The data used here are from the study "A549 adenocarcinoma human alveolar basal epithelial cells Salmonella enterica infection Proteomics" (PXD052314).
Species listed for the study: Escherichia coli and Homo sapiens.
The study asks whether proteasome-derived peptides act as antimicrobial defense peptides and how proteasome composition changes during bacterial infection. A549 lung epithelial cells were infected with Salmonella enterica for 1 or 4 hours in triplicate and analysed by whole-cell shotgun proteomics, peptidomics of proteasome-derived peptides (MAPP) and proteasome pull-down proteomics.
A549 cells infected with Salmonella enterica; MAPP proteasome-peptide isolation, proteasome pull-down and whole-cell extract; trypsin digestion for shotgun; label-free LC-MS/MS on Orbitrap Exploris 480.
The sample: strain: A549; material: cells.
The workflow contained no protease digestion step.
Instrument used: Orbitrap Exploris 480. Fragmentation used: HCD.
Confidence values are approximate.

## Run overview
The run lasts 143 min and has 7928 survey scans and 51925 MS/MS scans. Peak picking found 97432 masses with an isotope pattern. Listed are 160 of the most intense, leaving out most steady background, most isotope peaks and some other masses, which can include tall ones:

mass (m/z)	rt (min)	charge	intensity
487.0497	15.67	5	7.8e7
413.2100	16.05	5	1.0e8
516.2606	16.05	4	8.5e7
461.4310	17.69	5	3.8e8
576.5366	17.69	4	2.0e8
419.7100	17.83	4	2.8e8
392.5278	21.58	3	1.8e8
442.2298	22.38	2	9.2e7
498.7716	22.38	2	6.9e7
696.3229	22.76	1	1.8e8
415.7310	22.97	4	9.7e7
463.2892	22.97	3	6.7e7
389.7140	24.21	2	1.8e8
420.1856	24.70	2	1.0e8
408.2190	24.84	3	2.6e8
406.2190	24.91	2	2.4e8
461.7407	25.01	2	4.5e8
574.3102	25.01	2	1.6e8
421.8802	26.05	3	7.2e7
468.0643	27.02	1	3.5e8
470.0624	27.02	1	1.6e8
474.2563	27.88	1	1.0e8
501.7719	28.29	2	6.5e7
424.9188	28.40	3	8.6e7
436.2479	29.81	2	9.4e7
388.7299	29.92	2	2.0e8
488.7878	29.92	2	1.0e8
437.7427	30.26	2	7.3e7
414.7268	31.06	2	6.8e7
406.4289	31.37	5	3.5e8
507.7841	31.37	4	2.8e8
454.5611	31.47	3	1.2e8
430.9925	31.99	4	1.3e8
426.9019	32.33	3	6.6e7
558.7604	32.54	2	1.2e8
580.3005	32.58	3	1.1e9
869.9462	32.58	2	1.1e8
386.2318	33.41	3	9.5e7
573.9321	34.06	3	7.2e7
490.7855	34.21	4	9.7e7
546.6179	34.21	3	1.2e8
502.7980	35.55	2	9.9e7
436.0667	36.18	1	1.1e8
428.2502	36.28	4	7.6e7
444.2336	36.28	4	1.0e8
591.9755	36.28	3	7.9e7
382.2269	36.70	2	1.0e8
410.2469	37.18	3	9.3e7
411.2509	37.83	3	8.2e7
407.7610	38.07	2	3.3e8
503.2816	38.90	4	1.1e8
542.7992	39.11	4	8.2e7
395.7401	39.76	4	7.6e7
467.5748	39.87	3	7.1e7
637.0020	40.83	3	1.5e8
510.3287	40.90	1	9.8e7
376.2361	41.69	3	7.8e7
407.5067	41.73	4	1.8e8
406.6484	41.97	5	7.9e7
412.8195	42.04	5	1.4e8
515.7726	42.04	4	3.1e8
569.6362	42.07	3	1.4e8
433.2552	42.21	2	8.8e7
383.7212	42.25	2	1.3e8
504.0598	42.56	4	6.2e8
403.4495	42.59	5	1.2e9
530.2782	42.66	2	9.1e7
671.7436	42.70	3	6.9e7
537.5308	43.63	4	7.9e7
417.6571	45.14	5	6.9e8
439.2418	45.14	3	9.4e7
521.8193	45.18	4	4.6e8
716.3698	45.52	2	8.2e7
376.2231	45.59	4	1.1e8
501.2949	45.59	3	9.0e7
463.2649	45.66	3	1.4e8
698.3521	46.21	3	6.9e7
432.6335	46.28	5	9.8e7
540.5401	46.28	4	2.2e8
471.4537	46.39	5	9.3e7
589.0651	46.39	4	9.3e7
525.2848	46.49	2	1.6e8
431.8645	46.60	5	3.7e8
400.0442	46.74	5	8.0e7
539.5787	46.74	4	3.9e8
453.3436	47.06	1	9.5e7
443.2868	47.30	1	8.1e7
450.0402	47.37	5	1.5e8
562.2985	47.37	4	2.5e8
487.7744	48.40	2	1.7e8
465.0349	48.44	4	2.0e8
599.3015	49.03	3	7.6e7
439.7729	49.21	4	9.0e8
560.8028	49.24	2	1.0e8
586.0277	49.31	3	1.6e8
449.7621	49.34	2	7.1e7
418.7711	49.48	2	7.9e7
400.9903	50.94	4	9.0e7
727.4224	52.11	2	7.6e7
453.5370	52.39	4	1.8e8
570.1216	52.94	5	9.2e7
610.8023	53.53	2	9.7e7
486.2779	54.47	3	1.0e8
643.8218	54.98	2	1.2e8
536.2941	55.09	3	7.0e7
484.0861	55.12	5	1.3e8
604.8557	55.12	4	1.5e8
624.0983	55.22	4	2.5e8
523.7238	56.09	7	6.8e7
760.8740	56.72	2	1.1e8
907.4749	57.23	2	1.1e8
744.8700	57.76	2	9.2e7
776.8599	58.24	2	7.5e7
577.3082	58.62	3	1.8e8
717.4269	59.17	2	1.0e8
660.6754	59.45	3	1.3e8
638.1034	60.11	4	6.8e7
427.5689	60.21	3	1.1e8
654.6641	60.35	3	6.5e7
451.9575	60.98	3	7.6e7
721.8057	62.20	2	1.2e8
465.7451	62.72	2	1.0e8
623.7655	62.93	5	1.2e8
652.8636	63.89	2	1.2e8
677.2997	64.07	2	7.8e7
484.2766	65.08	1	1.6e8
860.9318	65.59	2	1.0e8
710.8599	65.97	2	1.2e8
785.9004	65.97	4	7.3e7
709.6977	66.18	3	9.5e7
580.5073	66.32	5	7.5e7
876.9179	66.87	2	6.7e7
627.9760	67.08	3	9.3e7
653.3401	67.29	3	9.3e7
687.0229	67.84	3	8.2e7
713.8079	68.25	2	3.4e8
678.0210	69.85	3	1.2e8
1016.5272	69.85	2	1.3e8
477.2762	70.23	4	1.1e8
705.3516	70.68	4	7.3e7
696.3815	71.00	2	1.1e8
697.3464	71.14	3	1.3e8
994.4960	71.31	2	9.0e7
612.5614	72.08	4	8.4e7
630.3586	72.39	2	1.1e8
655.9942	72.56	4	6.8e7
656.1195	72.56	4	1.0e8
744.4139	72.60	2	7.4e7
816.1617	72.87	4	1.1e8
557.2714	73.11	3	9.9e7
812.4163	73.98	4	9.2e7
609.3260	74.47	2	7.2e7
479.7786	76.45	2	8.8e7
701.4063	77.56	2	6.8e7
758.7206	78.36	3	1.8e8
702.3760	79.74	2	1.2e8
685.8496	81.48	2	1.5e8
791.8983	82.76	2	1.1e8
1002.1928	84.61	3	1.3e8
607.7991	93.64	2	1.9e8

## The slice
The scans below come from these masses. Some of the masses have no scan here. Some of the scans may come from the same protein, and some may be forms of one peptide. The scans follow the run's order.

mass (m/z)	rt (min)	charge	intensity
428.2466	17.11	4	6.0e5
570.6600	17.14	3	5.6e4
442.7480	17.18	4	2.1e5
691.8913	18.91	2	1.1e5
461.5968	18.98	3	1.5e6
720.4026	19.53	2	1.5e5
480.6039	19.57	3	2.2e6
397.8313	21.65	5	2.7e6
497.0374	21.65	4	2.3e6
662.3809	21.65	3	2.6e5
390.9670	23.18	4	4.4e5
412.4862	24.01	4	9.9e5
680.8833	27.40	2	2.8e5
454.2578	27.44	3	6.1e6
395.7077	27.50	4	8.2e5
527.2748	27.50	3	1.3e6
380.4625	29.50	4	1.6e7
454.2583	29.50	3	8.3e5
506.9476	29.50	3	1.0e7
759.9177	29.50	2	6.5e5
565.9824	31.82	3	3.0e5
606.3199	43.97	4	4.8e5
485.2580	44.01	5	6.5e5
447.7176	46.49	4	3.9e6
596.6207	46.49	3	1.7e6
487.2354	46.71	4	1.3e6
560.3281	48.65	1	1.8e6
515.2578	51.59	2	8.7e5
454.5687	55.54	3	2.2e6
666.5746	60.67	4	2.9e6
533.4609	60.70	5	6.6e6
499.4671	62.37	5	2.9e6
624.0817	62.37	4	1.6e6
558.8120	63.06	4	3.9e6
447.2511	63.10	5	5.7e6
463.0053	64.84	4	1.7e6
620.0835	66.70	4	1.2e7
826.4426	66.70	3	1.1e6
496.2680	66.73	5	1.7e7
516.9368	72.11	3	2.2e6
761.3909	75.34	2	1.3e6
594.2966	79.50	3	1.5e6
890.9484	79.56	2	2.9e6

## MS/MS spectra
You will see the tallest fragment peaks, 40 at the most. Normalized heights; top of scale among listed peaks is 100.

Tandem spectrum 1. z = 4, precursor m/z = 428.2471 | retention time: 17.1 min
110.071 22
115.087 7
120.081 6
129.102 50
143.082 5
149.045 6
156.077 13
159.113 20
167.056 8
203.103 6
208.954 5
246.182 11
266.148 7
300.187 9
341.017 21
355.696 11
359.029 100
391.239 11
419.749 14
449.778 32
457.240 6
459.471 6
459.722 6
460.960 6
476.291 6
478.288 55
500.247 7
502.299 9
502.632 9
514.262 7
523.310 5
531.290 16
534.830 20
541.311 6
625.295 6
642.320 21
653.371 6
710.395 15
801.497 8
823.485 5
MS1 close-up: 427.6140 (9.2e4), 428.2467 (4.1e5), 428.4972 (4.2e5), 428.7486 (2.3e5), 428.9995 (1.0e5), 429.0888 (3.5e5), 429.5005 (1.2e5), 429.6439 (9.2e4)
Rank 1: AAKGEGQLGPAERAKKV
ID confidence: high, 99%
Source protein: Elongation factor 2 (EEF2, P13639)
Peak annotations:
a2: 115.09
b2: 143.08
y2: 246.18
y8(3+): 300.19
y8(2+): 449.78
b5: 457.24
y9(2+): 478.29
b6: 514.26
y10(2+): 534.83
b7-NH3: 625.30
b7: 642.32
int PAERAK: 653.37
y7: 801.50

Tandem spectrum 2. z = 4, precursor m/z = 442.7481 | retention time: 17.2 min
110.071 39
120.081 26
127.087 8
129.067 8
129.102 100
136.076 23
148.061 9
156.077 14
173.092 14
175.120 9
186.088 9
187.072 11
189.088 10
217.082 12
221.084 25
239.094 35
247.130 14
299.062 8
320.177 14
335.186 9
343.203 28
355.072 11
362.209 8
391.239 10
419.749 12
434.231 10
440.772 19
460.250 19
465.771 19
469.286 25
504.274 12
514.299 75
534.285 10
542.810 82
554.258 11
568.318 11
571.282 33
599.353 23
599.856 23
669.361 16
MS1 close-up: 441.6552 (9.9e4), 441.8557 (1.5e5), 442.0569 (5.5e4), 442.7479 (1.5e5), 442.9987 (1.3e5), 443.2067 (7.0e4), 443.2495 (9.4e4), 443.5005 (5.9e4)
Rank 1: AKGEGQLGPAERAKKVE
ID confidence: fairly high, 90%
Source protein: Elongation factor 2 (EEF2, P13639)
Peak annotations:
b3-H2O(2+): 120.08
y1: 148.06
y2: 247.13
y9(3+): 343.20
y10(3+): 362.21
y8(2+): 465.77
y9(2+): 514.30
y10(2+): 542.81
b6-NH3: 554.26
b6: 571.28
y11(2+): 599.35
y11(2+) M+1: 599.86

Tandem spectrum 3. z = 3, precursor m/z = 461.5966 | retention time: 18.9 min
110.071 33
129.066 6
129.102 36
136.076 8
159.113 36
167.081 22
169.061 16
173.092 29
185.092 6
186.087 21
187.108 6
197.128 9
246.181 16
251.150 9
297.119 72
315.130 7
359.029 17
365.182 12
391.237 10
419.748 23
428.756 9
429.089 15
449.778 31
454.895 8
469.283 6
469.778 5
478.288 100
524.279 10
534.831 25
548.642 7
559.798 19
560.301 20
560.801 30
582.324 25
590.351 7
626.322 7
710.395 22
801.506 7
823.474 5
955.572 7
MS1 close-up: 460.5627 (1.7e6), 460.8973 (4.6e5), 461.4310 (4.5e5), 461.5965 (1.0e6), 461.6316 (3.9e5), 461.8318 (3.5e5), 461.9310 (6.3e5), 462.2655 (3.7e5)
Against scan 1, the neutral mass is about 327.19 Da lighter. The peaks in common include scan 1's y2, y8(2+), y9(2+) and y10(2+). Moved by the same mass: scan 1's b7 to 315.13 (b3 here).
Rank 1: EGQLGPAERAKKV
ID confidence: fairly high, 90%
Source protein: Elongation factor 2 (EEF2, P13639)
Peak annotations:
b2-H2O: 169.06
int GQ: 186.09
y2: 246.18
b3-H2O: 297.12
b3: 315.13
y8(2+): 449.78
y9-H2O(2+): 469.28
y9-NH3(2+): 469.78
y9(2+): 478.29
y10(2+): 534.83
b11-H2O(2+): 560.30
y11-NH3(2+): 590.35
y9: 955.57

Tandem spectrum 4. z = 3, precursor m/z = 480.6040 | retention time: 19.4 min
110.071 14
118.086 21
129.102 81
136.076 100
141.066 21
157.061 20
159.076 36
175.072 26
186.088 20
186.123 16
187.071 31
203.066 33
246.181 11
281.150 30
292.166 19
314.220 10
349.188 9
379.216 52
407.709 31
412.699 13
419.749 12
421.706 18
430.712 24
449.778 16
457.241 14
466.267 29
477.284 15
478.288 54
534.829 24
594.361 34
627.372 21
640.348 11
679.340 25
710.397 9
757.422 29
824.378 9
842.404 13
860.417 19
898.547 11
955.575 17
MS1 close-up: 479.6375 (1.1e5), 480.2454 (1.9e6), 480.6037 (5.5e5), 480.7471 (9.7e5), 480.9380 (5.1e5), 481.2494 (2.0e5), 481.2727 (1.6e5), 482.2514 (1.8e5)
Compared with scan 3, this peptide measures about 57.02 Da heavier. The peaks in common include that scan's y2, y8(2+), y9, y9(2+) and y10(2+).
Rank 1: GEGQLGPAERAKKV
ID confidence: fairly high, 90%
Source protein: Elongation factor 2 (EEF2, P13639)
Peak annotations:
y1: 118.09
a2: 159.08
b2: 187.07
y2: 246.18
y8(2+): 449.78
y9(2+): 478.29
y10(2+): 534.83
y12(2+): 627.37
y8: 898.55
y9: 955.58
Likely interfering peptide: SDYKGKYV (2+, m/z 480.25): b2 203.07, y2 281.15, y4 466.27, y5 594.36, b6 679.34, y6 757.42, b7 842.40

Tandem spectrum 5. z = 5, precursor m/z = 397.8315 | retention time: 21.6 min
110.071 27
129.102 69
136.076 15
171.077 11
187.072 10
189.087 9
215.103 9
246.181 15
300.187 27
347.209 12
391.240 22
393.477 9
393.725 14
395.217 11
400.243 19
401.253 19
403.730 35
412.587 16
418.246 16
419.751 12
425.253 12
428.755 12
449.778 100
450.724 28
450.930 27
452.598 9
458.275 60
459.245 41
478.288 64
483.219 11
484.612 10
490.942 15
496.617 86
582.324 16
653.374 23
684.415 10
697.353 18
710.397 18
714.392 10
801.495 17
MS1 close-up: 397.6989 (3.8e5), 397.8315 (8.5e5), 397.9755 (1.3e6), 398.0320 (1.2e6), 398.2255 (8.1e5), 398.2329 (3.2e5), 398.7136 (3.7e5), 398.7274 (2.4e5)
Against scan 1, this peptide measures about 275.16 Da heavier. Recurring here: that scan's y2, y7, y8(2+), y8(3+) and y9(2+). Moved by the same mass: that scan's b2 to 418.25 (b4 here).
Rank 1: KFAAKGEGQLGPAERAKKV
ID confidence: fairly high, 90%
Source protein: Elongation factor 2 (EEF2, P13639)
Peak annotations:
y2: 246.18
y8(3+): 300.19
b3: 347.21
b8(2+): 395.22
y7(2+): 401.25
b4: 418.25
y8(2+): 449.78
b9(2+): 459.25
y9(2+): 478.29
int PAERAK: 653.37
b7-H2O: 714.39
y7: 801.50

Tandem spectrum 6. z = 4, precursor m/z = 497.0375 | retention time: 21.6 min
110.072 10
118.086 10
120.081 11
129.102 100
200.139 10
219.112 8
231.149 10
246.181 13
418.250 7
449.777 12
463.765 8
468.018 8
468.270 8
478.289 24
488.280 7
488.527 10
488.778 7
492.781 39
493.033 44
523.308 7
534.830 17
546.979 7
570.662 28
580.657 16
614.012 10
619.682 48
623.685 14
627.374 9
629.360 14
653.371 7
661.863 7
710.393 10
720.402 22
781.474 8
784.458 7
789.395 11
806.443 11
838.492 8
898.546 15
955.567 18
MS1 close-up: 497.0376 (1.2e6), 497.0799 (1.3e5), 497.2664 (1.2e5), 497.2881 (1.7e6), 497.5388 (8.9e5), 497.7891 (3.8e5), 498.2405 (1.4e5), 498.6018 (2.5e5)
Same neutral mass as scan 5, at another charge and at about the same time. The peaks in common include scan 5's b4, y2, y8(2+) and y9(2+).
Rank 1: KFAAKGEGQLGPAERAKKV
ID confidence: high, 99%
Source protein: Elongation factor 2 (EEF2, P13639)
Peak annotations:
y1: 118.09
F immonium: 120.08
int AK: 200.14
int FA: 219.11
y2: 246.18
b4: 418.25
y8(2+): 449.78
y9(2+): 478.29
p-NH3(4+): 492.78
p-NH3(4+) M+1: 493.03
y15(3+): 523.31
y10(2+): 534.83
y16(3+): 546.98
y17(3+): 570.66
b17(3+): 580.66
y18(3+): 619.68
y12(2+): 627.37
int PAERAK: 653.37
y14(2+): 720.40
y15(2+): 784.46
b16(2+): 806.44
y8: 898.55
y9: 955.57

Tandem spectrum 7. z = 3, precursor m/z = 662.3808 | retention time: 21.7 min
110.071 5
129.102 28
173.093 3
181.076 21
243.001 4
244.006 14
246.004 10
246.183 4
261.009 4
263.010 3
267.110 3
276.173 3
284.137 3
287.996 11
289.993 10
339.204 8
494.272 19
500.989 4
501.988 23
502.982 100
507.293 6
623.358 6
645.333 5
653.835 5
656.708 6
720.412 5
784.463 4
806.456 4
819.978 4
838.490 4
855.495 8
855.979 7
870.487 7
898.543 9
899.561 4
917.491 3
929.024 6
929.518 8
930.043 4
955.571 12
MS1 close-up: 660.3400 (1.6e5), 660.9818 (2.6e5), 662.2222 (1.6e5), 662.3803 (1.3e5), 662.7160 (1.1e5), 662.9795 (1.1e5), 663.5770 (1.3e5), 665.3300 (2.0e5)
Same neutral mass as scan 6, in a different charge state and at about the same time. Recurring here: that scan's y2, y8, y9, y14(2+) and y15(2+).
Rank 1: KFAAKGEGQLGPAERAKKV
ID confidence: high, 99%
Source protein: Elongation factor 2 (EEF2, P13639)
Peak annotations:
y2: 246.18
b2: 276.17
p-NH3(3+): 656.71
y14(2+): 720.41
y15(2+): 784.46
y16(2+): 819.98
y17(2+): 855.50
b17(2+): 870.49
y8: 898.54
b9: 917.49
y18(2+): 929.02
y18(2+) M+1: 929.52
y9: 955.57

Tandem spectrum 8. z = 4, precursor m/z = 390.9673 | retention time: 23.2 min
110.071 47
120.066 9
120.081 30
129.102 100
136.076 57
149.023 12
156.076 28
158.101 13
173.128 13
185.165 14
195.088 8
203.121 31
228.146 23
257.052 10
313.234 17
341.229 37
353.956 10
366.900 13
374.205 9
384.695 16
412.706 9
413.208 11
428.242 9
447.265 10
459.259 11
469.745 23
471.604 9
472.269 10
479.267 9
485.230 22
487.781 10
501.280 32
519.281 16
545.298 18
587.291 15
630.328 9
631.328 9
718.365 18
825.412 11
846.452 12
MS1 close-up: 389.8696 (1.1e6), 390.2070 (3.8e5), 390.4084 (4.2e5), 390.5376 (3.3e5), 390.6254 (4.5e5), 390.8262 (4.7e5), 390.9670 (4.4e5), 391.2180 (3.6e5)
Rank 1: RAIMDKKANIRNM
ID confidence: high, 99%
Source protein: Elongation factor 2 (EEF2, P13639)
Peak annotations:
b2: 228.15
a3: 313.23
b3: 341.23
b4: 472.27
y8-NH3(2+): 479.27
y8(2+): 487.78
y9(2+): 545.30
b5: 587.29
y6: 718.37
y7: 846.45

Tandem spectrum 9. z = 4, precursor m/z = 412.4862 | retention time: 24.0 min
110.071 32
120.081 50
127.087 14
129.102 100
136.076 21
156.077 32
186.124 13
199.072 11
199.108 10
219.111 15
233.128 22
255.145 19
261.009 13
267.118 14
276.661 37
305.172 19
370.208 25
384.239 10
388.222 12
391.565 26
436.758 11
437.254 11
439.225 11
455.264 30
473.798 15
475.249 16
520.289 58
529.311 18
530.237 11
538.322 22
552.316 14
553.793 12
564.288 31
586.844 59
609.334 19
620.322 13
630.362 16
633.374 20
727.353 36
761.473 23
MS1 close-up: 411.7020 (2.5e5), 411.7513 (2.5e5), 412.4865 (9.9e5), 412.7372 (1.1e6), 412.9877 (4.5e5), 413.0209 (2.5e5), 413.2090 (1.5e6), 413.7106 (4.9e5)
Rank 1: KSATSPEGKKLPRTF
ID confidence: high, 99%
Source protein: Elongation factor 2 (EEF2, P13639)
Peak annotations:
F immonium: 120.08
b2-NH3: 199.11
b4-H2O: 370.21
b4: 388.22
y10(3+): 391.57
y8(2+): 473.80
b5: 475.25
y4: 520.29
y9-H2O(2+): 529.31
y9(2+): 538.32
y10(2+): 586.84
y11(2+): 630.36
y5: 633.37
y6: 761.47

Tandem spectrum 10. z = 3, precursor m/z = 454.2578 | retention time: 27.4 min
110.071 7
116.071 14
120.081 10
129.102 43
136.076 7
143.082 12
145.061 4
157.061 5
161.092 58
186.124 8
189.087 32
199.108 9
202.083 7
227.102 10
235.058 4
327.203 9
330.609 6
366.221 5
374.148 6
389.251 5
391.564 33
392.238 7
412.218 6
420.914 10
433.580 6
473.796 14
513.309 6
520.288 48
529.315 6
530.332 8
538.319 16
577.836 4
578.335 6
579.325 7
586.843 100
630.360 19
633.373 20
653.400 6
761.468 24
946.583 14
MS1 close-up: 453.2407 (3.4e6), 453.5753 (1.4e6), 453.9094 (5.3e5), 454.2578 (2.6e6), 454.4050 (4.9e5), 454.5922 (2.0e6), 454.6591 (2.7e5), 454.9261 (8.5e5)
Against scan 9, the neutral mass is about 286.16 Da lighter. The peaks in common include scan 9's y4, y5, y6, y8(2+), y9(2+), y10(2+), y10(3+) and y11(2+). Shifted by that mass: scan 9's b5 to 189.09 (b2 here).
Rank 1: TSPEGKKLPRTF
ID confidence: high, 99%
Source protein: Elongation factor 2 (EEF2, P13639)
Peak annotations:
F immonium: 120.08
a2: 161.09
int GK: 186.12
b2: 189.09
int PE-CO: 199.11
int PE: 227.10
y10(3+): 391.56
int PEGK: 412.22
y8(2+): 473.80
y4: 520.29
y9-H2O(2+): 529.32
y9(2+): 538.32
y10-H2O(2+): 577.84
y10-NH3(2+): 578.34
y10(2+): 586.84
y11(2+): 630.36
y5: 633.37
int PEGKKL: 653.40
y6: 761.47
y8: 946.58

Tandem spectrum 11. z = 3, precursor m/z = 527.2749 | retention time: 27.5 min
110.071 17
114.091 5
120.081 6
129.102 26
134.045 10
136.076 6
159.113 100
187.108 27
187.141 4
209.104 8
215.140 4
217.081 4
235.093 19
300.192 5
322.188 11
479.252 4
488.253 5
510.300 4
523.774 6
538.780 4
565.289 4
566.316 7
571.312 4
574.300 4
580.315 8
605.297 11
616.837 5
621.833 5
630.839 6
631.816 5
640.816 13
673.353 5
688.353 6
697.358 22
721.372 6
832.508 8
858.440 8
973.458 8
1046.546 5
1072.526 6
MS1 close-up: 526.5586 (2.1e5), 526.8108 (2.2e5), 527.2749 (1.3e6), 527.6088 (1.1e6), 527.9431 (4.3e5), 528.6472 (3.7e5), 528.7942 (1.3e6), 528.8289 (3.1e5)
Rank 1: SVIAHVDHGKSTLTD
ID confidence: high, 99%
Source protein: Elongation factor 2 (EEF2, P13639)
Peak annotations:
H immonium: 110.07
y1: 134.05
a2: 159.11
b2: 187.11
int AH: 209.10
int TL: 215.14
y2-H2O: 217.08
y2: 235.09
b3: 300.19
int IAH: 322.19
y11(2+): 605.30
y12-H2O(2+): 631.82
y12(2+): 640.82
y13-H2O(2+): 688.35
y13(2+): 697.36
y7: 721.37
y8: 858.44
y9: 973.46
y10: 1072.53

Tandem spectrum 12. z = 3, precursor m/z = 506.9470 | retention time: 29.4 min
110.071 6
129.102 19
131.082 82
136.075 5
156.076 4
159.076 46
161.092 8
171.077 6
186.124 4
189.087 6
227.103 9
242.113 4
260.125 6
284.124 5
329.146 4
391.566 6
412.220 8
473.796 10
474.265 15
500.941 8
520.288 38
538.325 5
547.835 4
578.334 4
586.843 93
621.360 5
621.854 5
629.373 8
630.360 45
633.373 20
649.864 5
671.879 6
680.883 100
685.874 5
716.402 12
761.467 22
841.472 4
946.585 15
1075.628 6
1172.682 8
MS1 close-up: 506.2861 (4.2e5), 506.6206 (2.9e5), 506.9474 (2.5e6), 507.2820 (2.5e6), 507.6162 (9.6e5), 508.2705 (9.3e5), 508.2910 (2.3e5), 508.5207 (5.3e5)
Compared with scan 9, this peptide measures about 128.10 Da lighter. Shared peaks include that scan's y4, y5, y6, y8(2+), y10(2+) and y11(2+). Shifted by that mass: scan 9's b4 to 260.13 (b3 here).
Rank 1: SATSPEGKKLPRTF
ID confidence: high, 99%
Source protein: Elongation factor 2 (EEF2, P13639)
Peak annotations:
a2: 131.08
b2: 159.08
int TS-CO: 161.09
int TS-H2O: 171.08
int GK: 186.12
int TS: 189.09
int PE: 227.10
b3-H2O: 242.11
b3: 260.13
int PEG: 284.12
b4-H2O: 329.15
int PEGK: 412.22
y8(2+): 473.80
p-H2O(3+): 500.94
y4: 520.29
y10-NH3(2+): 578.33
y10(2+): 586.84
y11-H2O(2+): 621.36
y11(2+): 630.36
y5: 633.37
y12-H2O(2+): 671.88
y12(2+): 680.88
y13(2+): 716.40
y6: 761.47
y8: 946.59
y9: 1075.63
y10: 1172.68

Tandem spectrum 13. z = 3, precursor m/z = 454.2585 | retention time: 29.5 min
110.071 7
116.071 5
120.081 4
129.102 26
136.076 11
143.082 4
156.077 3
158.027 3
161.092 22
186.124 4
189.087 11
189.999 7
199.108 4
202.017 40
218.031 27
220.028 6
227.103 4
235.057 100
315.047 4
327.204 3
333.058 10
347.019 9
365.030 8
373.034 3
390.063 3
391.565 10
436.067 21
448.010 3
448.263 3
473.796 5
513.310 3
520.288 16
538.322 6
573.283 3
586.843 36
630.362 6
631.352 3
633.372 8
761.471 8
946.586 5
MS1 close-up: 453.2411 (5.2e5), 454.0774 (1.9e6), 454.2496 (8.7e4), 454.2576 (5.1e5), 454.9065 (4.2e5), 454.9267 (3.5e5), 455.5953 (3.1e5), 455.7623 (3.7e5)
Same precursor as scan 10, but 2 min later. Recurring here: that scan's y5, y6, y8, y8(2+), y9(2+), y10(2+), y10(3+) and y11(2+).
Rank 1: TSPEGKKLPRTF
ID confidence: high, 99%
Source protein: Elongation factor 2 (EEF2, P13639)
Peak annotations:
F immonium: 120.08
a2: 161.09
b2: 189.09
y10(3+): 391.57
y8(2+): 473.80
y4: 520.29
y9(2+): 538.32
y10(2+): 586.84
y11(2+): 630.36
y5: 633.37
y6: 761.47
y8: 946.59

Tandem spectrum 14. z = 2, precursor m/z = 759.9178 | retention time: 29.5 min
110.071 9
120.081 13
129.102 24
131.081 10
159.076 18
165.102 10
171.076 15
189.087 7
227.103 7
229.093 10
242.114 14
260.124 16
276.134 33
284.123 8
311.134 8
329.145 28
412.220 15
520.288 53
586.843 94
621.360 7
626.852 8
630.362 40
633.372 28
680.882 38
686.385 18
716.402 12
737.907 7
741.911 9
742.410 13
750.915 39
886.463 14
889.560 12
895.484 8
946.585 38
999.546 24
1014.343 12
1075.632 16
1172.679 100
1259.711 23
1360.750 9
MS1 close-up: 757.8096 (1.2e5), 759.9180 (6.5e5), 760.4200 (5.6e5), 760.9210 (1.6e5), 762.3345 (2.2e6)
The same neutral mass as scan 12, at another charge and at about the same time. The peaks in common include scan 12's y5, y8, y9, y10, y10(2+), y11(2+), y12(2+) and y13(2+).
Rank 1: SATSPEGKKLPRTF
ID confidence: high, 99%
Source protein: Elongation factor 2 (EEF2, P13639)
Peak annotations:
F immonium: 120.08
a2: 131.08
b2: 159.08
int TS-H2O: 171.08
int TS: 189.09
int PE: 227.10
b3-H2O: 242.11
b3: 260.12
int PEG: 284.12
b4-H2O: 329.15
int PEGK: 412.22
y4: 520.29
y10(2+): 586.84
y11-H2O(2+): 621.36
b12(2+): 626.85
y11(2+): 630.36
y5: 633.37
y12(2+): 680.88
y13(2+): 716.40
p-H2O(2+): 750.92
b9: 886.46
y7: 889.56
y8: 946.59
b10: 999.55
y9: 1075.63
y10: 1172.68
y11: 1259.71
y12: 1360.75

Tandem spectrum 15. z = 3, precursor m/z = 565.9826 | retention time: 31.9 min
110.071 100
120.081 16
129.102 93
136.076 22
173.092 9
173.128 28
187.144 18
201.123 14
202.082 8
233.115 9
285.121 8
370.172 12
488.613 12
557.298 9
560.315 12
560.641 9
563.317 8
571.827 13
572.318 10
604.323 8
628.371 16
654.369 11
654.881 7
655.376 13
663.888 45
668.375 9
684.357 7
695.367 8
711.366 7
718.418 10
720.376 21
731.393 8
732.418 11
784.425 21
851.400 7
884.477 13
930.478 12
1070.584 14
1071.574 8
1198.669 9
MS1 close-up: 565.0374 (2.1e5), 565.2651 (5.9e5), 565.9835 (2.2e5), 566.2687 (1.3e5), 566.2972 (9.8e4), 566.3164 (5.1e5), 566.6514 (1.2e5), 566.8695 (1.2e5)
Rank 1: KKANIRNMSVIAHVD
ID confidence: fairly high, 90%
Source protein: Elongation factor 2 (EEF2, P13639)
Peak annotations:
H immonium: 110.07
b2(2+): 129.10
y2: 233.12
y3: 370.17
b10-NH3(2+): 563.32
b10(2+): 571.83
b11(2+): 628.37
b12-H2O(2+): 654.88
b12-NH3(2+): 655.38
b12(2+): 663.89
y13-H2O(2+): 711.37
y13(2+): 720.38
b13(2+): 732.42
y14(2+): 784.43

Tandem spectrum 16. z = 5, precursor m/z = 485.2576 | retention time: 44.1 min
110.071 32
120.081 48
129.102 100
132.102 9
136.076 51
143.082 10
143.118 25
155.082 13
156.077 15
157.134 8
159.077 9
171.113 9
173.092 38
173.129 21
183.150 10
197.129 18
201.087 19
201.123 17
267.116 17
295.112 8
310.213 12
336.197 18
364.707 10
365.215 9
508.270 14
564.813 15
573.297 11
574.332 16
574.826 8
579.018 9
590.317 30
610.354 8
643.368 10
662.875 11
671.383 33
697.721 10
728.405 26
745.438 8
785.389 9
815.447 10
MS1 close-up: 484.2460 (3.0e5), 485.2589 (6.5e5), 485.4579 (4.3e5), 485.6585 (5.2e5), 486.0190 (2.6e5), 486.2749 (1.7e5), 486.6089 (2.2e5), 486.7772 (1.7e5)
Rank 1: AEMYVAKFAAKGEGQLGPAERAK
ID confidence: fairly high, 90%
Source protein: Elongation factor 2 (EEF2, P13639)
Peak annotations:
F immonium: 120.08
y1-H2O: 129.10
Y immonium: 136.08
int AA: 143.08
int VA-CO: 143.12
int GP: 155.08
int VA: 171.11
a2: 173.09
b2: 201.09
y2-NH3: 201.12
int MY-CO: 267.12
int MY: 295.11
y6(2+): 336.20
y7(2+): 364.71
y5: 574.33
y19(3+): 643.37
y6: 671.38
y20(3+): 697.72
y7: 728.41
y16(2+): 815.45

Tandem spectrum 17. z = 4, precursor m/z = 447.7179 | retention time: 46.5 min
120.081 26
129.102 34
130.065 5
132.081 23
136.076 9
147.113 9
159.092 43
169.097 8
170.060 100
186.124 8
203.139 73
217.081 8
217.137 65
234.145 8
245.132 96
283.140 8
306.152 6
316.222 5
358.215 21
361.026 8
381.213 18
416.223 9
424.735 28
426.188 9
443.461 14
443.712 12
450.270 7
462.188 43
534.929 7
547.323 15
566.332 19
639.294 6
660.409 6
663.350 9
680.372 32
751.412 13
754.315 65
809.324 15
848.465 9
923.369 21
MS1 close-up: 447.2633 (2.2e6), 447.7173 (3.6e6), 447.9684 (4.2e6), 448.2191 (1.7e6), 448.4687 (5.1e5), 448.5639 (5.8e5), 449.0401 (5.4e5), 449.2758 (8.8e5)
Rank 1: WGDRYFDPANGKFSK
ID confidence: high, 99%
Source protein: Elongation factor 2 (EEF2, P13639)
Peak annotations:
F immonium: 120.08
y1-H2O: 129.10
Y immonium: 136.08
y1: 147.11
W immonium: 159.09
y2: 234.15
int PAN: 283.14
y3: 381.21
y8-NH3(2+): 416.22
y8(2+): 424.74
p-NH3(4+): 443.46
p-NH3(4+) M+1: 443.71
b7-NH3(2+): 462.19
y5: 566.33
y6-NH3: 663.35
y6: 680.37
y7: 751.41
y8: 848.47
b7-NH3: 923.37

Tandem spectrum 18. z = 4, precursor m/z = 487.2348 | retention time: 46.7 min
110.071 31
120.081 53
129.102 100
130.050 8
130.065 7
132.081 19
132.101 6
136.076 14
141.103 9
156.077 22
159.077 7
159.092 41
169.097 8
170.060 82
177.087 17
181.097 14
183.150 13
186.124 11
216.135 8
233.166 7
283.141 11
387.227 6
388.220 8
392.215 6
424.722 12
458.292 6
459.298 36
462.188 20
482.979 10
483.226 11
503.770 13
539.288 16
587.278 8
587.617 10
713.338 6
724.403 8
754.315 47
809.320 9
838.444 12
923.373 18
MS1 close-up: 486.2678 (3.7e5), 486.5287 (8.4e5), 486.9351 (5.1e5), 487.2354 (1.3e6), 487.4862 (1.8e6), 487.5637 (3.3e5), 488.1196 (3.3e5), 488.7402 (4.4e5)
Relative to scan 17, this peptide measures about 158.07 Da heavier. Moved by the same mass, divided by the ion's charge: that scan's y2 to 392.22 (y4 here), y3 to 539.29 (y5 here), y5 to 724.40 (y7 here), y6 to 838.44 (y8 here), y8(2+) to 503.77 (y10(2+) here).
Rank 1: WGDRYFDPANGKFSKSA
ID confidence: fairly high, 90%
Source protein: Elongation factor 2 (EEF2, P13639)
Peak annotations:
F immonium: 120.08
Y immonium: 136.08
y2-H2O: 159.08
W immonium: 159.09
y2: 177.09
int PAN: 283.14
y4: 392.22
b7-NH3(2+): 462.19
p-NH3(4+): 482.98
p-NH3(4+) M+1: 483.23
y10(2+): 503.77
y5: 539.29
y7: 724.40
y8: 838.44
b7-NH3: 923.37

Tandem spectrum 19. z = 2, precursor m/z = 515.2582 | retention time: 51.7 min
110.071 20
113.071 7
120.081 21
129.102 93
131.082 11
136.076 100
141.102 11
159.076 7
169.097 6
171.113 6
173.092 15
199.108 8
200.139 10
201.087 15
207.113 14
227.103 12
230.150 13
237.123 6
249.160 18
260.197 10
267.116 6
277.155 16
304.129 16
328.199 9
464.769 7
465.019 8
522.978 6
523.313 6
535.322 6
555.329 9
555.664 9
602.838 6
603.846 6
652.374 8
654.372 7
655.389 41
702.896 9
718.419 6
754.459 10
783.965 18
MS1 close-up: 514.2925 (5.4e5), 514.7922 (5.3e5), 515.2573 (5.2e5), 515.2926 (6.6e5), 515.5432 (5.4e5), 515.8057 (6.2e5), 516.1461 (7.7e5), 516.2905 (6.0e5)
Rank 1: AEMYVAKFA
ID confidence: fairly high, 90%
Source protein: Elongation factor 2 (EEF2, P13639)
Peak annotations:
F immonium: 120.08
Y immonium: 136.08
a2: 173.09
b2: 201.09
y2: 237.12
a3: 304.13
y5: 535.32

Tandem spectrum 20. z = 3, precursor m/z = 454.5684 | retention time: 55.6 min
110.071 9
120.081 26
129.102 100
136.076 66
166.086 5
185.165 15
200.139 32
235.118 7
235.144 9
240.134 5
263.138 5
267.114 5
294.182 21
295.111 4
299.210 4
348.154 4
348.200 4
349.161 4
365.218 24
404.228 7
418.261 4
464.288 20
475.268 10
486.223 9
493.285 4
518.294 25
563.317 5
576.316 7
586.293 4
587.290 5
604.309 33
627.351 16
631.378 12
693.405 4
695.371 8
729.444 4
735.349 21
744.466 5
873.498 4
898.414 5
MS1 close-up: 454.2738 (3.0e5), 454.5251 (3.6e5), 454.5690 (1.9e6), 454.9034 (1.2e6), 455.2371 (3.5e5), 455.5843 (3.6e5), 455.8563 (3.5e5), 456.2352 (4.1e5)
Rank 1: KQFAEMYVAKF
ID confidence: high, 99%
Source protein: Elongation factor 2 (EEF2, P13639)
Peak annotations:
b2-H2O(2+): 120.08
Y immonium: 136.08
y1: 166.09
int AK: 200.14
int YV-CO: 235.14
b2-NH3: 240.13
int YV: 263.14
int MY-CO: 267.11
y2: 294.18
int MY: 295.11
int VAK: 299.21
int FAE: 348.15
y3: 365.22
b3: 404.23
y4: 464.29
b4: 475.27
a5: 576.32
b5-H2O: 586.29
b5: 604.31
y5: 627.35
b6: 735.35
b7: 898.41

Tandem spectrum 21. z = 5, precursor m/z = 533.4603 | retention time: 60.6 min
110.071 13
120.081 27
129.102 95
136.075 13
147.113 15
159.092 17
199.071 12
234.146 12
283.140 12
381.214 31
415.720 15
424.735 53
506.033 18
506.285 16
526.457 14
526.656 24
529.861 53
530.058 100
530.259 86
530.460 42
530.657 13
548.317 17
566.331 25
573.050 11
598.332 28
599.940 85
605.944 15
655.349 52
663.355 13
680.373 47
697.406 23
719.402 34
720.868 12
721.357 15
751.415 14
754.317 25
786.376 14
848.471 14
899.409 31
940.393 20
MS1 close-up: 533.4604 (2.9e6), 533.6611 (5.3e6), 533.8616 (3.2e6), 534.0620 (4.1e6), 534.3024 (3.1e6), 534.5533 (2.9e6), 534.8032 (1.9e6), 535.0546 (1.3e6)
Compared with scan 17, the neutral mass is about 875.42 Da heavier. Shared peaks include that scan's y1, y2, y3, y5, y6, y7, y8 and y8(2+).
Rank 1: EDMMKKLWGDRYFDPANGKFSK
ID confidence: fairly high, 90%
Source protein: Elongation factor 2 (EEF2, P13639)
Peak annotations:
F immonium: 120.08
y1-H2O: 129.10
Y immonium: 136.08
y1: 147.11
W immonium: 159.09
y2: 234.15
int PAN: 283.14
y3: 381.21
y8(2+): 424.74
p-H2O(5+): 529.86
p-NH3(5+): 530.06
p-NH3(5+) M+1: 530.26
p-NH3(5+) M+2: 530.46
p-NH3(5+) M+3: 530.66
y5-H2O: 548.32
y5: 566.33
b14(3+): 605.94
y6-NH3: 663.36
y6: 680.37
y7: 751.42
y8: 848.47
b14-H2O(2+): 899.41

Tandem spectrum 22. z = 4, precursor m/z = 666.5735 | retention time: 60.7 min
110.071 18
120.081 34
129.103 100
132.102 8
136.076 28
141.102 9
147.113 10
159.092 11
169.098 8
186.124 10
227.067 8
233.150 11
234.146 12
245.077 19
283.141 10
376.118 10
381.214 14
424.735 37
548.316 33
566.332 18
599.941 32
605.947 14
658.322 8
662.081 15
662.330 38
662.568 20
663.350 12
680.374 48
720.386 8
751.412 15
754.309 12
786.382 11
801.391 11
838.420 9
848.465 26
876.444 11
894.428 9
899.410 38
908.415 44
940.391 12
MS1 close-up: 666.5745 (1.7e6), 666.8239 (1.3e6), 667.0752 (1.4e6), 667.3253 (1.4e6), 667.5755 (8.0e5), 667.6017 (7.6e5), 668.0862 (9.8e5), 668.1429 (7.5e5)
Same neutral mass as scan 21, at another charge and at about the same time. The peaks in common include that scan's y1, y2, y3, y5, y6, y7, y8 and y8(2+).
Rank 1: EDMMKKLWGDRYFDPANGKFSK
ID confidence: high, 99%
Source protein: Elongation factor 2 (EEF2, P13639)
Peak annotations:
F immonium: 120.08
y1-H2O: 129.10
Y immonium: 136.08
int PA-CO: 141.10
y1: 147.11
W immonium: 159.09
int PA: 169.10
int GK: 186.12
b2-H2O: 227.07
y2: 234.15
b2: 245.08
int PAN: 283.14
b3: 376.12
y3: 381.21
y8(2+): 424.74
y5-H2O: 548.32
y5: 566.33
b14(3+): 605.95
y6-NH3: 663.35
y6: 680.37
y7: 751.41
y14(2+): 801.39
y8: 848.47
y15(2+): 894.43
b14-H2O(2+): 899.41
b14(2+): 908.42

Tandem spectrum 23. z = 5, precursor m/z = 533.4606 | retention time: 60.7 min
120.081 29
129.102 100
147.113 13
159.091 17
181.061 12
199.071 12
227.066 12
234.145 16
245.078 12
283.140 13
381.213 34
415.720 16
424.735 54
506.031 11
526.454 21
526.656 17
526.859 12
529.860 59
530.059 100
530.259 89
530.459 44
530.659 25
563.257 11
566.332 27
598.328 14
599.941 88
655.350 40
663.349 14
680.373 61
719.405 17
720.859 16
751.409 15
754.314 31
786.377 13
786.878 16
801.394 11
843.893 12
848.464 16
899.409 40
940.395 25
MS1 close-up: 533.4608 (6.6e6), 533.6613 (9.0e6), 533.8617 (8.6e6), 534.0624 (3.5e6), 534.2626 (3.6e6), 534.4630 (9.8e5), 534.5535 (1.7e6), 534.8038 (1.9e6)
Same precursor as scan 21 and at about the same time. Recurring here: scan 21's y1, y2, y3, y5, y6, y7, y8 and y8(2+).
Rank 1: EDMMKKLWGDRYFDPANGKFSK
ID confidence: fairly high, 90%
Source protein: Elongation factor 2 (EEF2, P13639)
Peak annotations:
F immonium: 120.08
y1-H2O: 129.10
y1: 147.11
W immonium: 159.09
b2-H2O: 227.07
y2: 234.15
b2: 245.08
int PAN: 283.14
y3: 381.21
y8(2+): 424.74
p-H2O(5+): 529.86
p-NH3(5+): 530.06
p-NH3(5+) M+1: 530.26
p-NH3(5+) M+2: 530.46
p-NH3(5+) M+3: 530.66
y5: 566.33
y6-NH3: 663.35
y6: 680.37
y7: 751.41
y14(2+): 801.39
y8: 848.46
b14-H2O(2+): 899.41

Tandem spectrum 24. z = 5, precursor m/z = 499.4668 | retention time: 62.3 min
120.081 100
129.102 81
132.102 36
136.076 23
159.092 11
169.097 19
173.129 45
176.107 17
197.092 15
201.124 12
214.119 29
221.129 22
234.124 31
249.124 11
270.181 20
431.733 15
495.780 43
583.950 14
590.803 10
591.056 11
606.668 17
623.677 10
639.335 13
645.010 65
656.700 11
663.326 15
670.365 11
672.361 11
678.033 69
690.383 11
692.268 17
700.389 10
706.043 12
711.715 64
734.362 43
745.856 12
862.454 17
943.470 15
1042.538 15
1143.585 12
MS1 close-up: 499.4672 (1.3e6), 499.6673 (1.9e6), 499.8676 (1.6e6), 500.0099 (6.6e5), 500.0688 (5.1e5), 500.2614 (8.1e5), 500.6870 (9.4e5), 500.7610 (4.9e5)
Rank 1: VNFTVDQIRAIMDKKANIRNM[Oxidation]
ID confidence: fairly high, 90%
Source protein: Elongation factor 2 (EEF2, P13639)
Peak annotations:
F immonium: 120.08
int TV-CO: 173.13
b2-NH3: 197.09
int TV: 201.12
b2: 214.12
int FT-CO: 221.13
int FT: 249.12
y7(2+): 431.73
y8(2+): 495.78
y15(3+): 606.67
y16(3+): 645.01
y5: 663.33
y6-CH4SO: 670.37
y17(3+): 678.03
y18(3+): 711.72
y6: 734.36
y7: 862.45

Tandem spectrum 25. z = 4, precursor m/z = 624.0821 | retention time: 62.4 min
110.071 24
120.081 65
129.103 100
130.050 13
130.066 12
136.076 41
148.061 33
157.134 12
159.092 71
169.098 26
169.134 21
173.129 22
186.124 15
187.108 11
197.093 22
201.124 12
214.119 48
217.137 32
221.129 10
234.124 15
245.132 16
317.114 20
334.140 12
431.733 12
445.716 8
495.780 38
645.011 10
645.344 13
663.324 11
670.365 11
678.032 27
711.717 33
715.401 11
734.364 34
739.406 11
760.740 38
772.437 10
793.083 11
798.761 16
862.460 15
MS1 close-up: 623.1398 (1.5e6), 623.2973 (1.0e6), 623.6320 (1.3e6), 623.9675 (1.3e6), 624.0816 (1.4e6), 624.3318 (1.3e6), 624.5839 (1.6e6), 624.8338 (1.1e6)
Same neutral mass as scan 24, at another charge and at about the same time. The peaks in common include that scan's y5, y6, y7, y7(2+), y8(2+), y16(3+), y17(3+) and y18(3+).
Rank 1: VNFTVDQIRAIMDKKANIRNM[Oxidation]
ID confidence: fairly high, 90%
Source protein: Elongation factor 2 (EEF2, P13639)
Peak annotations:
F immonium: 120.08
a2: 186.12
b2-NH3: 197.09
b2: 214.12
y7(2+): 431.73
y8(2+): 495.78
y16(3+): 645.01
y16(3+) M+1: 645.34
y5: 663.32
y6-CH4SO: 670.37
y17(3+): 678.03
y18(3+): 711.72
y6: 734.36
y19(3+): 760.74
y7: 862.46

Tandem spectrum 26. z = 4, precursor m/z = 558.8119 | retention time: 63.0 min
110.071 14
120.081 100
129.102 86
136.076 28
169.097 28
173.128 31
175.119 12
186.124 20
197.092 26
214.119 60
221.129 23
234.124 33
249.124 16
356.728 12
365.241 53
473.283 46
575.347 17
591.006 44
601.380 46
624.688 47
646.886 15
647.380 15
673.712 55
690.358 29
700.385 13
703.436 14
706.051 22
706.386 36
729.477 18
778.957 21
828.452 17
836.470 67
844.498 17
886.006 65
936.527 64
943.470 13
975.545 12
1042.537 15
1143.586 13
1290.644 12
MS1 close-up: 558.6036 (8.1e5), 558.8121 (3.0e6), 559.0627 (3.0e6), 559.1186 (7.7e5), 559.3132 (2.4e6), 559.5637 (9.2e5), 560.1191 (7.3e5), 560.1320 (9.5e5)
Compared with scan 24, the neutral mass is about 261.08 Da lighter. Recurring here: scan 24's b2. Moved by the same mass, divided by the ion's charge: that scan's y6 to 473.28 (y4 here), y7 to 601.38 (y5 here), y8(2+) to 365.24 (y6(2+) here), y17(3+) to 591.01 (y15(3+) here), y18(3+) to 624.69 (y16(3+) here).
Rank 1: VNFTVDQIRAIMDKKANIR
ID confidence: high, 99%
Source protein: Elongation factor 2 (EEF2, P13639)
Peak annotations:
F immonium: 120.08
y1: 175.12
a2: 186.12
b2-NH3: 197.09
b2: 214.12
int FT-CO: 221.13
int FT: 249.12
y6-NH3(2+): 356.73
y6(2+): 365.24
y4: 473.28
y15(3+): 591.01
y5: 601.38
y16(3+): 624.69
y17(3+): 673.71
y6: 729.48
y13(2+): 778.96
y14(2+): 836.47
y7: 844.50
y15(2+): 886.01
y16(2+): 936.53
y8: 975.55

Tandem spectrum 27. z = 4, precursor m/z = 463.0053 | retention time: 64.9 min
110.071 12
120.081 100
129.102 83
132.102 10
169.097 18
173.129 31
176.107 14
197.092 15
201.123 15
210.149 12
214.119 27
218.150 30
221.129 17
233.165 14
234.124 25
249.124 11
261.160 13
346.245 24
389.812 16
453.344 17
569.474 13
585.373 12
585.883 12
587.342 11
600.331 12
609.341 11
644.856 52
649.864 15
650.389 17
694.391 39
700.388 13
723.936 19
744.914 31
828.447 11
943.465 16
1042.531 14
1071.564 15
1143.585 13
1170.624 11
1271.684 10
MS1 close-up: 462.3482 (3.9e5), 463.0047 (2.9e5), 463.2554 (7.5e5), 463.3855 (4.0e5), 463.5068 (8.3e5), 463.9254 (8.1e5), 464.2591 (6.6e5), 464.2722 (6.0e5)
Compared with scan 26, this peptide measures about 383.23 Da lighter. Shared peaks include that scan's b2. Shifted by that mass, divided by the ion's charge: scan 26's y5 to 218.15 (y2 here), y6 to 346.25 (y3 here), y13(2+) to 587.34 (y10(2+) here), y14(2+) to 644.86 (y11(2+) here), y15(2+) to 694.39 (y12(2+) here).
Rank 1: VNFTVDQIRAIMDKKA
ID confidence: fairly high, 90%
Source protein: Elongation factor 2 (EEF2, P13639)
Peak annotations:
F immonium: 120.08
b2-NH3: 197.09
y2-NH3: 201.12
b2: 214.12
y2: 218.15
int FT-CO: 221.13
int FT: 249.12
y3: 346.25
y10(2+): 587.34
y11(2+): 644.86
y12(2+): 694.39
y13(2+): 744.91
y11-NH3: 1271.68

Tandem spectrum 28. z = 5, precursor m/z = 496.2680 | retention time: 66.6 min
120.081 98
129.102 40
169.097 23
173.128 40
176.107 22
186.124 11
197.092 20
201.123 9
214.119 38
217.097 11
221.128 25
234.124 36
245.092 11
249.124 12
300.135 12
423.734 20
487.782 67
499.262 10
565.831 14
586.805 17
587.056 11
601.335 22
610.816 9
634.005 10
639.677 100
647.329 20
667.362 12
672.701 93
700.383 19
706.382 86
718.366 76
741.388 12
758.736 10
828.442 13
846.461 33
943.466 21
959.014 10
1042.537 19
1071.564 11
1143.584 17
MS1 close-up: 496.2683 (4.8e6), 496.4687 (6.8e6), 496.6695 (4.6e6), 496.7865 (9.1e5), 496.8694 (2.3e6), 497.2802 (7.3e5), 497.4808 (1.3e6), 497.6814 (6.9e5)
Compared with scan 24, this peptide measures about 15.99 Da lighter. The peaks in common include scan 24's b2. Moved by the same mass, divided by the ion's charge: scan 24's y5 to 647.33, y6 to 718.37, y7 to 846.46, y7(2+) to 423.73, y8(2+) to 487.78.
Rank 1: VNFTVDQIRAIMDKKANIRNM
ID confidence: high, 99%
Source protein: Elongation factor 2 (EEF2, P13639)
Peak annotations:
F immonium: 120.08
int TV-CO: 173.13
a2: 186.12
b2-NH3: 197.09
int TV: 201.12
b2: 214.12
int FT-CO: 221.13
int FT: 249.12
y7(2+): 423.73
y8(2+): 487.78
y15(3+): 601.34
y10(2+): 610.82
y16(3+): 639.68
y5: 647.33
y11(2+): 667.36
y17(3+): 672.70
y18(3+): 706.38
y6: 718.37
y7: 846.46
y16(2+): 959.01
y9-H2O: 1071.56

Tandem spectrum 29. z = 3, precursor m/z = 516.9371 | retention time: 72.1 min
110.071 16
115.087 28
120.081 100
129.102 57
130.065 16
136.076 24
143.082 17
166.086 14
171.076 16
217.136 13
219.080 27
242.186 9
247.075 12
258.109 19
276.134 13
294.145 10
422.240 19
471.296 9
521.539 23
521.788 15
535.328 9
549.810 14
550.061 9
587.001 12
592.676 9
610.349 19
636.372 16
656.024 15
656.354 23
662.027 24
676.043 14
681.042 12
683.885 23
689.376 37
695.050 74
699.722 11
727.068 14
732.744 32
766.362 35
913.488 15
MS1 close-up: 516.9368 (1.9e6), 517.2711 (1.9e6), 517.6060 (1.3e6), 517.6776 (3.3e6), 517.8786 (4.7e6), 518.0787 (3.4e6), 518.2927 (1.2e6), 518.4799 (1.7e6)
Rank 1: GSGLHGWAFTLKQF
ID confidence: fairly high, 90%
Source protein: Elongation factor 2 (EEF2, P13639)
Peak annotations:
H immonium: 110.07
F immonium: 120.08
y1: 166.09
y2-H2O: 276.13
y2: 294.15
y3: 422.24
int TLKQ: 471.30
y4: 535.33
y5: 636.37
b8: 766.36

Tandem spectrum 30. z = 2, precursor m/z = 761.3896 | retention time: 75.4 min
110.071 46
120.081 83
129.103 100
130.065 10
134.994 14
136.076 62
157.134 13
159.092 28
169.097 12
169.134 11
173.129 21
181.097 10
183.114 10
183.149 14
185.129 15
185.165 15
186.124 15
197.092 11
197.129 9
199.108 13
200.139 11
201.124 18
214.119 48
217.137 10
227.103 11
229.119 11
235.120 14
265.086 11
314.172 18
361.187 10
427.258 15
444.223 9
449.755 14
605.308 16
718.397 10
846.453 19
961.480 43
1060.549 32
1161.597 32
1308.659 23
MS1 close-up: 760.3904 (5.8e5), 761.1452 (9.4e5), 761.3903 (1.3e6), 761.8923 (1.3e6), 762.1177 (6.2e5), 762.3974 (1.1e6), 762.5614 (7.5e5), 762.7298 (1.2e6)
Rank 1: VNFTVDQIRAIMD
ID confidence: high, 99%
Source protein: Elongation factor 2 (EEF2, P13639)
Peak annotations:
F immonium: 120.08
int AI-CO: 157.13
int TV-CO: 173.13
int TV-H2O: 183.11
int AI: 185.13
a2: 186.12
b2-NH3: 197.09
int TV: 201.12
b2: 214.12
y2: 265.09
b3: 361.19
b4-H2O: 444.22
y5: 605.31
y6: 718.40
y7: 846.45
y8: 961.48
y9: 1060.55
y10: 1161.60
y11: 1308.66

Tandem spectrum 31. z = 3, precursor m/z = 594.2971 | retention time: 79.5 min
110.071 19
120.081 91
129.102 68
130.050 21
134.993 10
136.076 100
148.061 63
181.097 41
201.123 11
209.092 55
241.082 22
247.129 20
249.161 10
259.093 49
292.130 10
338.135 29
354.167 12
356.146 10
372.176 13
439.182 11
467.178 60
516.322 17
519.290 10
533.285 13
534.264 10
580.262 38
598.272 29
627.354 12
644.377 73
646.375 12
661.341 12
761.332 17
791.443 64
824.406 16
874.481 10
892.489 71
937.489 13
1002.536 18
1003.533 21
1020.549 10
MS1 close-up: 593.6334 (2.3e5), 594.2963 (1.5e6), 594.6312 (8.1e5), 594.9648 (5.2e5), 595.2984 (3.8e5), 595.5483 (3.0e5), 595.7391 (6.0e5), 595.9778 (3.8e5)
Rank 1: EPEELYQTFQRIVE
ID confidence: high, 99%
Source protein: Elongation factor 2 (EEF2, P13639)
Peak annotations:
F immonium: 120.08
y1-H2O: 130.05
Y immonium: 136.08
y1: 148.06
b2-H2O: 209.09
int EE-H2O: 241.08
y2: 247.13
int EE: 259.09
int YQ: 292.13
b3-H2O: 338.14
int EEL-H2O: 354.17
b3: 356.15
int EEL: 372.18
b4-H2O: 467.18
int TFQR: 533.29
b5-H2O: 580.26
b5: 598.27
y5: 644.38
b6: 761.33
y6: 791.44
y7-H2O: 874.48
y7: 892.49
y8-H2O: 1002.54
y8-H2O M+1: 1003.53
y8: 1020.55

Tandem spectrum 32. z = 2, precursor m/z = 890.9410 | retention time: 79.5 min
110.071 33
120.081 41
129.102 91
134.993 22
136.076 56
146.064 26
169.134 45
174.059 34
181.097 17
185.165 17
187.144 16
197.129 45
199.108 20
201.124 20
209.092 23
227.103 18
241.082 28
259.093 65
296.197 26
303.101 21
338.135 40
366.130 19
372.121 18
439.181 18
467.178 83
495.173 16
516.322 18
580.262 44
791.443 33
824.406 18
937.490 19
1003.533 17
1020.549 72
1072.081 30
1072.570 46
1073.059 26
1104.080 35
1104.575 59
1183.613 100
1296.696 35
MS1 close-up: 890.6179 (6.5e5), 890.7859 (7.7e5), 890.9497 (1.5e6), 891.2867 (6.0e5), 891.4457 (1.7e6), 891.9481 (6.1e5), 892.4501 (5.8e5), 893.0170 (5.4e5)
Rank 1: EPEELYQTFQRIVE
ID confidence: fairly high, 90%
Source protein: Elongation factor 2 (EEF2, P13639)
Peak annotations:
F immonium: 120.08
Y immonium: 136.08
a2: 199.11
b2-H2O: 209.09
b2: 227.10
int EE-H2O: 241.08
int EE: 259.09
b3-H2O: 338.14
b4-H2O: 467.18
b5-H2O: 580.26
y6: 791.44
y8: 1020.55
y9: 1183.61
y10: 1296.70

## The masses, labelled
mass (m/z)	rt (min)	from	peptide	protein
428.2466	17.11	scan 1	AAKGEGQLGPAERAKKV	EEF2
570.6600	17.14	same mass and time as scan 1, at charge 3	AAKGEGQLGPAERAKKV	EEF2
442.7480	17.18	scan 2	AKGEGQLGPAERAKKVE	EEF2
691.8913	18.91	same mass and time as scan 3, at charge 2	EGQLGPAERAKKV	EEF2
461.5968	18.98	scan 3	EGQLGPAERAKKV	EEF2
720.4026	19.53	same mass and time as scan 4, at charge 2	GEGQLGPAERAKKV	EEF2
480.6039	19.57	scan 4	GEGQLGPAERAKKV	EEF2
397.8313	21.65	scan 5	KFAAKGEGQLGPAERAKKV	EEF2
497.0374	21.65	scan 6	KFAAKGEGQLGPAERAKKV	EEF2
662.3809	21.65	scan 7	KFAAKGEGQLGPAERAKKV	EEF2
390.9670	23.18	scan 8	RAIMDKKANIRNM	EEF2
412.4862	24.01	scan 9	KSATSPEGKKLPRTF	EEF2
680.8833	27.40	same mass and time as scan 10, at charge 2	TSPEGKKLPRTF	EEF2
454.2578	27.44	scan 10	TSPEGKKLPRTF	EEF2
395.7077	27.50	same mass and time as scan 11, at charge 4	SVIAHVDHGKSTLTD	EEF2
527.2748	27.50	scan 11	SVIAHVDHGKSTLTD	EEF2
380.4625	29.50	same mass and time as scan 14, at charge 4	SATSPEGKKLPRTF	EEF2
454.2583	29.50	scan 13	TSPEGKKLPRTF	EEF2
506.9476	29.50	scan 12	SATSPEGKKLPRTF	EEF2
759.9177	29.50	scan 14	SATSPEGKKLPRTF	EEF2
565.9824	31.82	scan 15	KKANIRNMSVIAHVD	EEF2
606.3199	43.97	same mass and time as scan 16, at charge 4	AEMYVAKFAAKGEGQLGPAERAK	EEF2
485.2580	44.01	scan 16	AEMYVAKFAAKGEGQLGPAERAK	EEF2
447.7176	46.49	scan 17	WGDRYFDPANGKFSK	EEF2
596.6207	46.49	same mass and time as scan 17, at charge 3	WGDRYFDPANGKFSK	EEF2
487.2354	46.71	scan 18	WGDRYFDPANGKFSKSA	EEF2
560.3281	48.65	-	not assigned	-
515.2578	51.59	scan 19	AEMYVAKFA	EEF2
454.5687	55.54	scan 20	KQFAEMYVAKF	EEF2
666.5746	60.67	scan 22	EDMMKKLWGDRYFDPANGKFSK	EEF2
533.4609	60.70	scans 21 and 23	EDMMKKLWGDRYFDPANGKFSK	EEF2
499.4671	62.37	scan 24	VNFTVDQIRAIMDKKANIRNM[Oxidation]	EEF2
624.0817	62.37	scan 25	VNFTVDQIRAIMDKKANIRNM[Oxidation]	EEF2
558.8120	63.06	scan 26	VNFTVDQIRAIMDKKANIR	EEF2
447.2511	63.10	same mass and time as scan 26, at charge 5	VNFTVDQIRAIMDKKANIR	EEF2
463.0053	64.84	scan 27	VNFTVDQIRAIMDKKA	EEF2
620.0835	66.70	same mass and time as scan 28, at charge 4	VNFTVDQIRAIMDKKANIRNM	EEF2
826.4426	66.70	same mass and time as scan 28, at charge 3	VNFTVDQIRAIMDKKANIRNM	EEF2
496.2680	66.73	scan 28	VNFTVDQIRAIMDKKANIRNM	EEF2
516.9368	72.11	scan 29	GSGLHGWAFTLKQF	EEF2
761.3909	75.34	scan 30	VNFTVDQIRAIMD	EEF2
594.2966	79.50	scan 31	EPEELYQTFQRIVE	EEF2
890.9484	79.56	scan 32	EPEELYQTFQRIVE	EEF2

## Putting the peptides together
- Scans 1, 2, 3, 4, 5, 6, 7, 8, 9, 10, 11, 12, 13, 14, 15, 16, 17, 18, 19, 20, 21, 22, 23, 24, 25, 26, 27, 28, 29, 30, 31 and 32: 23 peptides of Elongation factor 2 (EEF2, P13639). These scans cover residues 2-37, 170-183 and 215-289 of its 858 residues.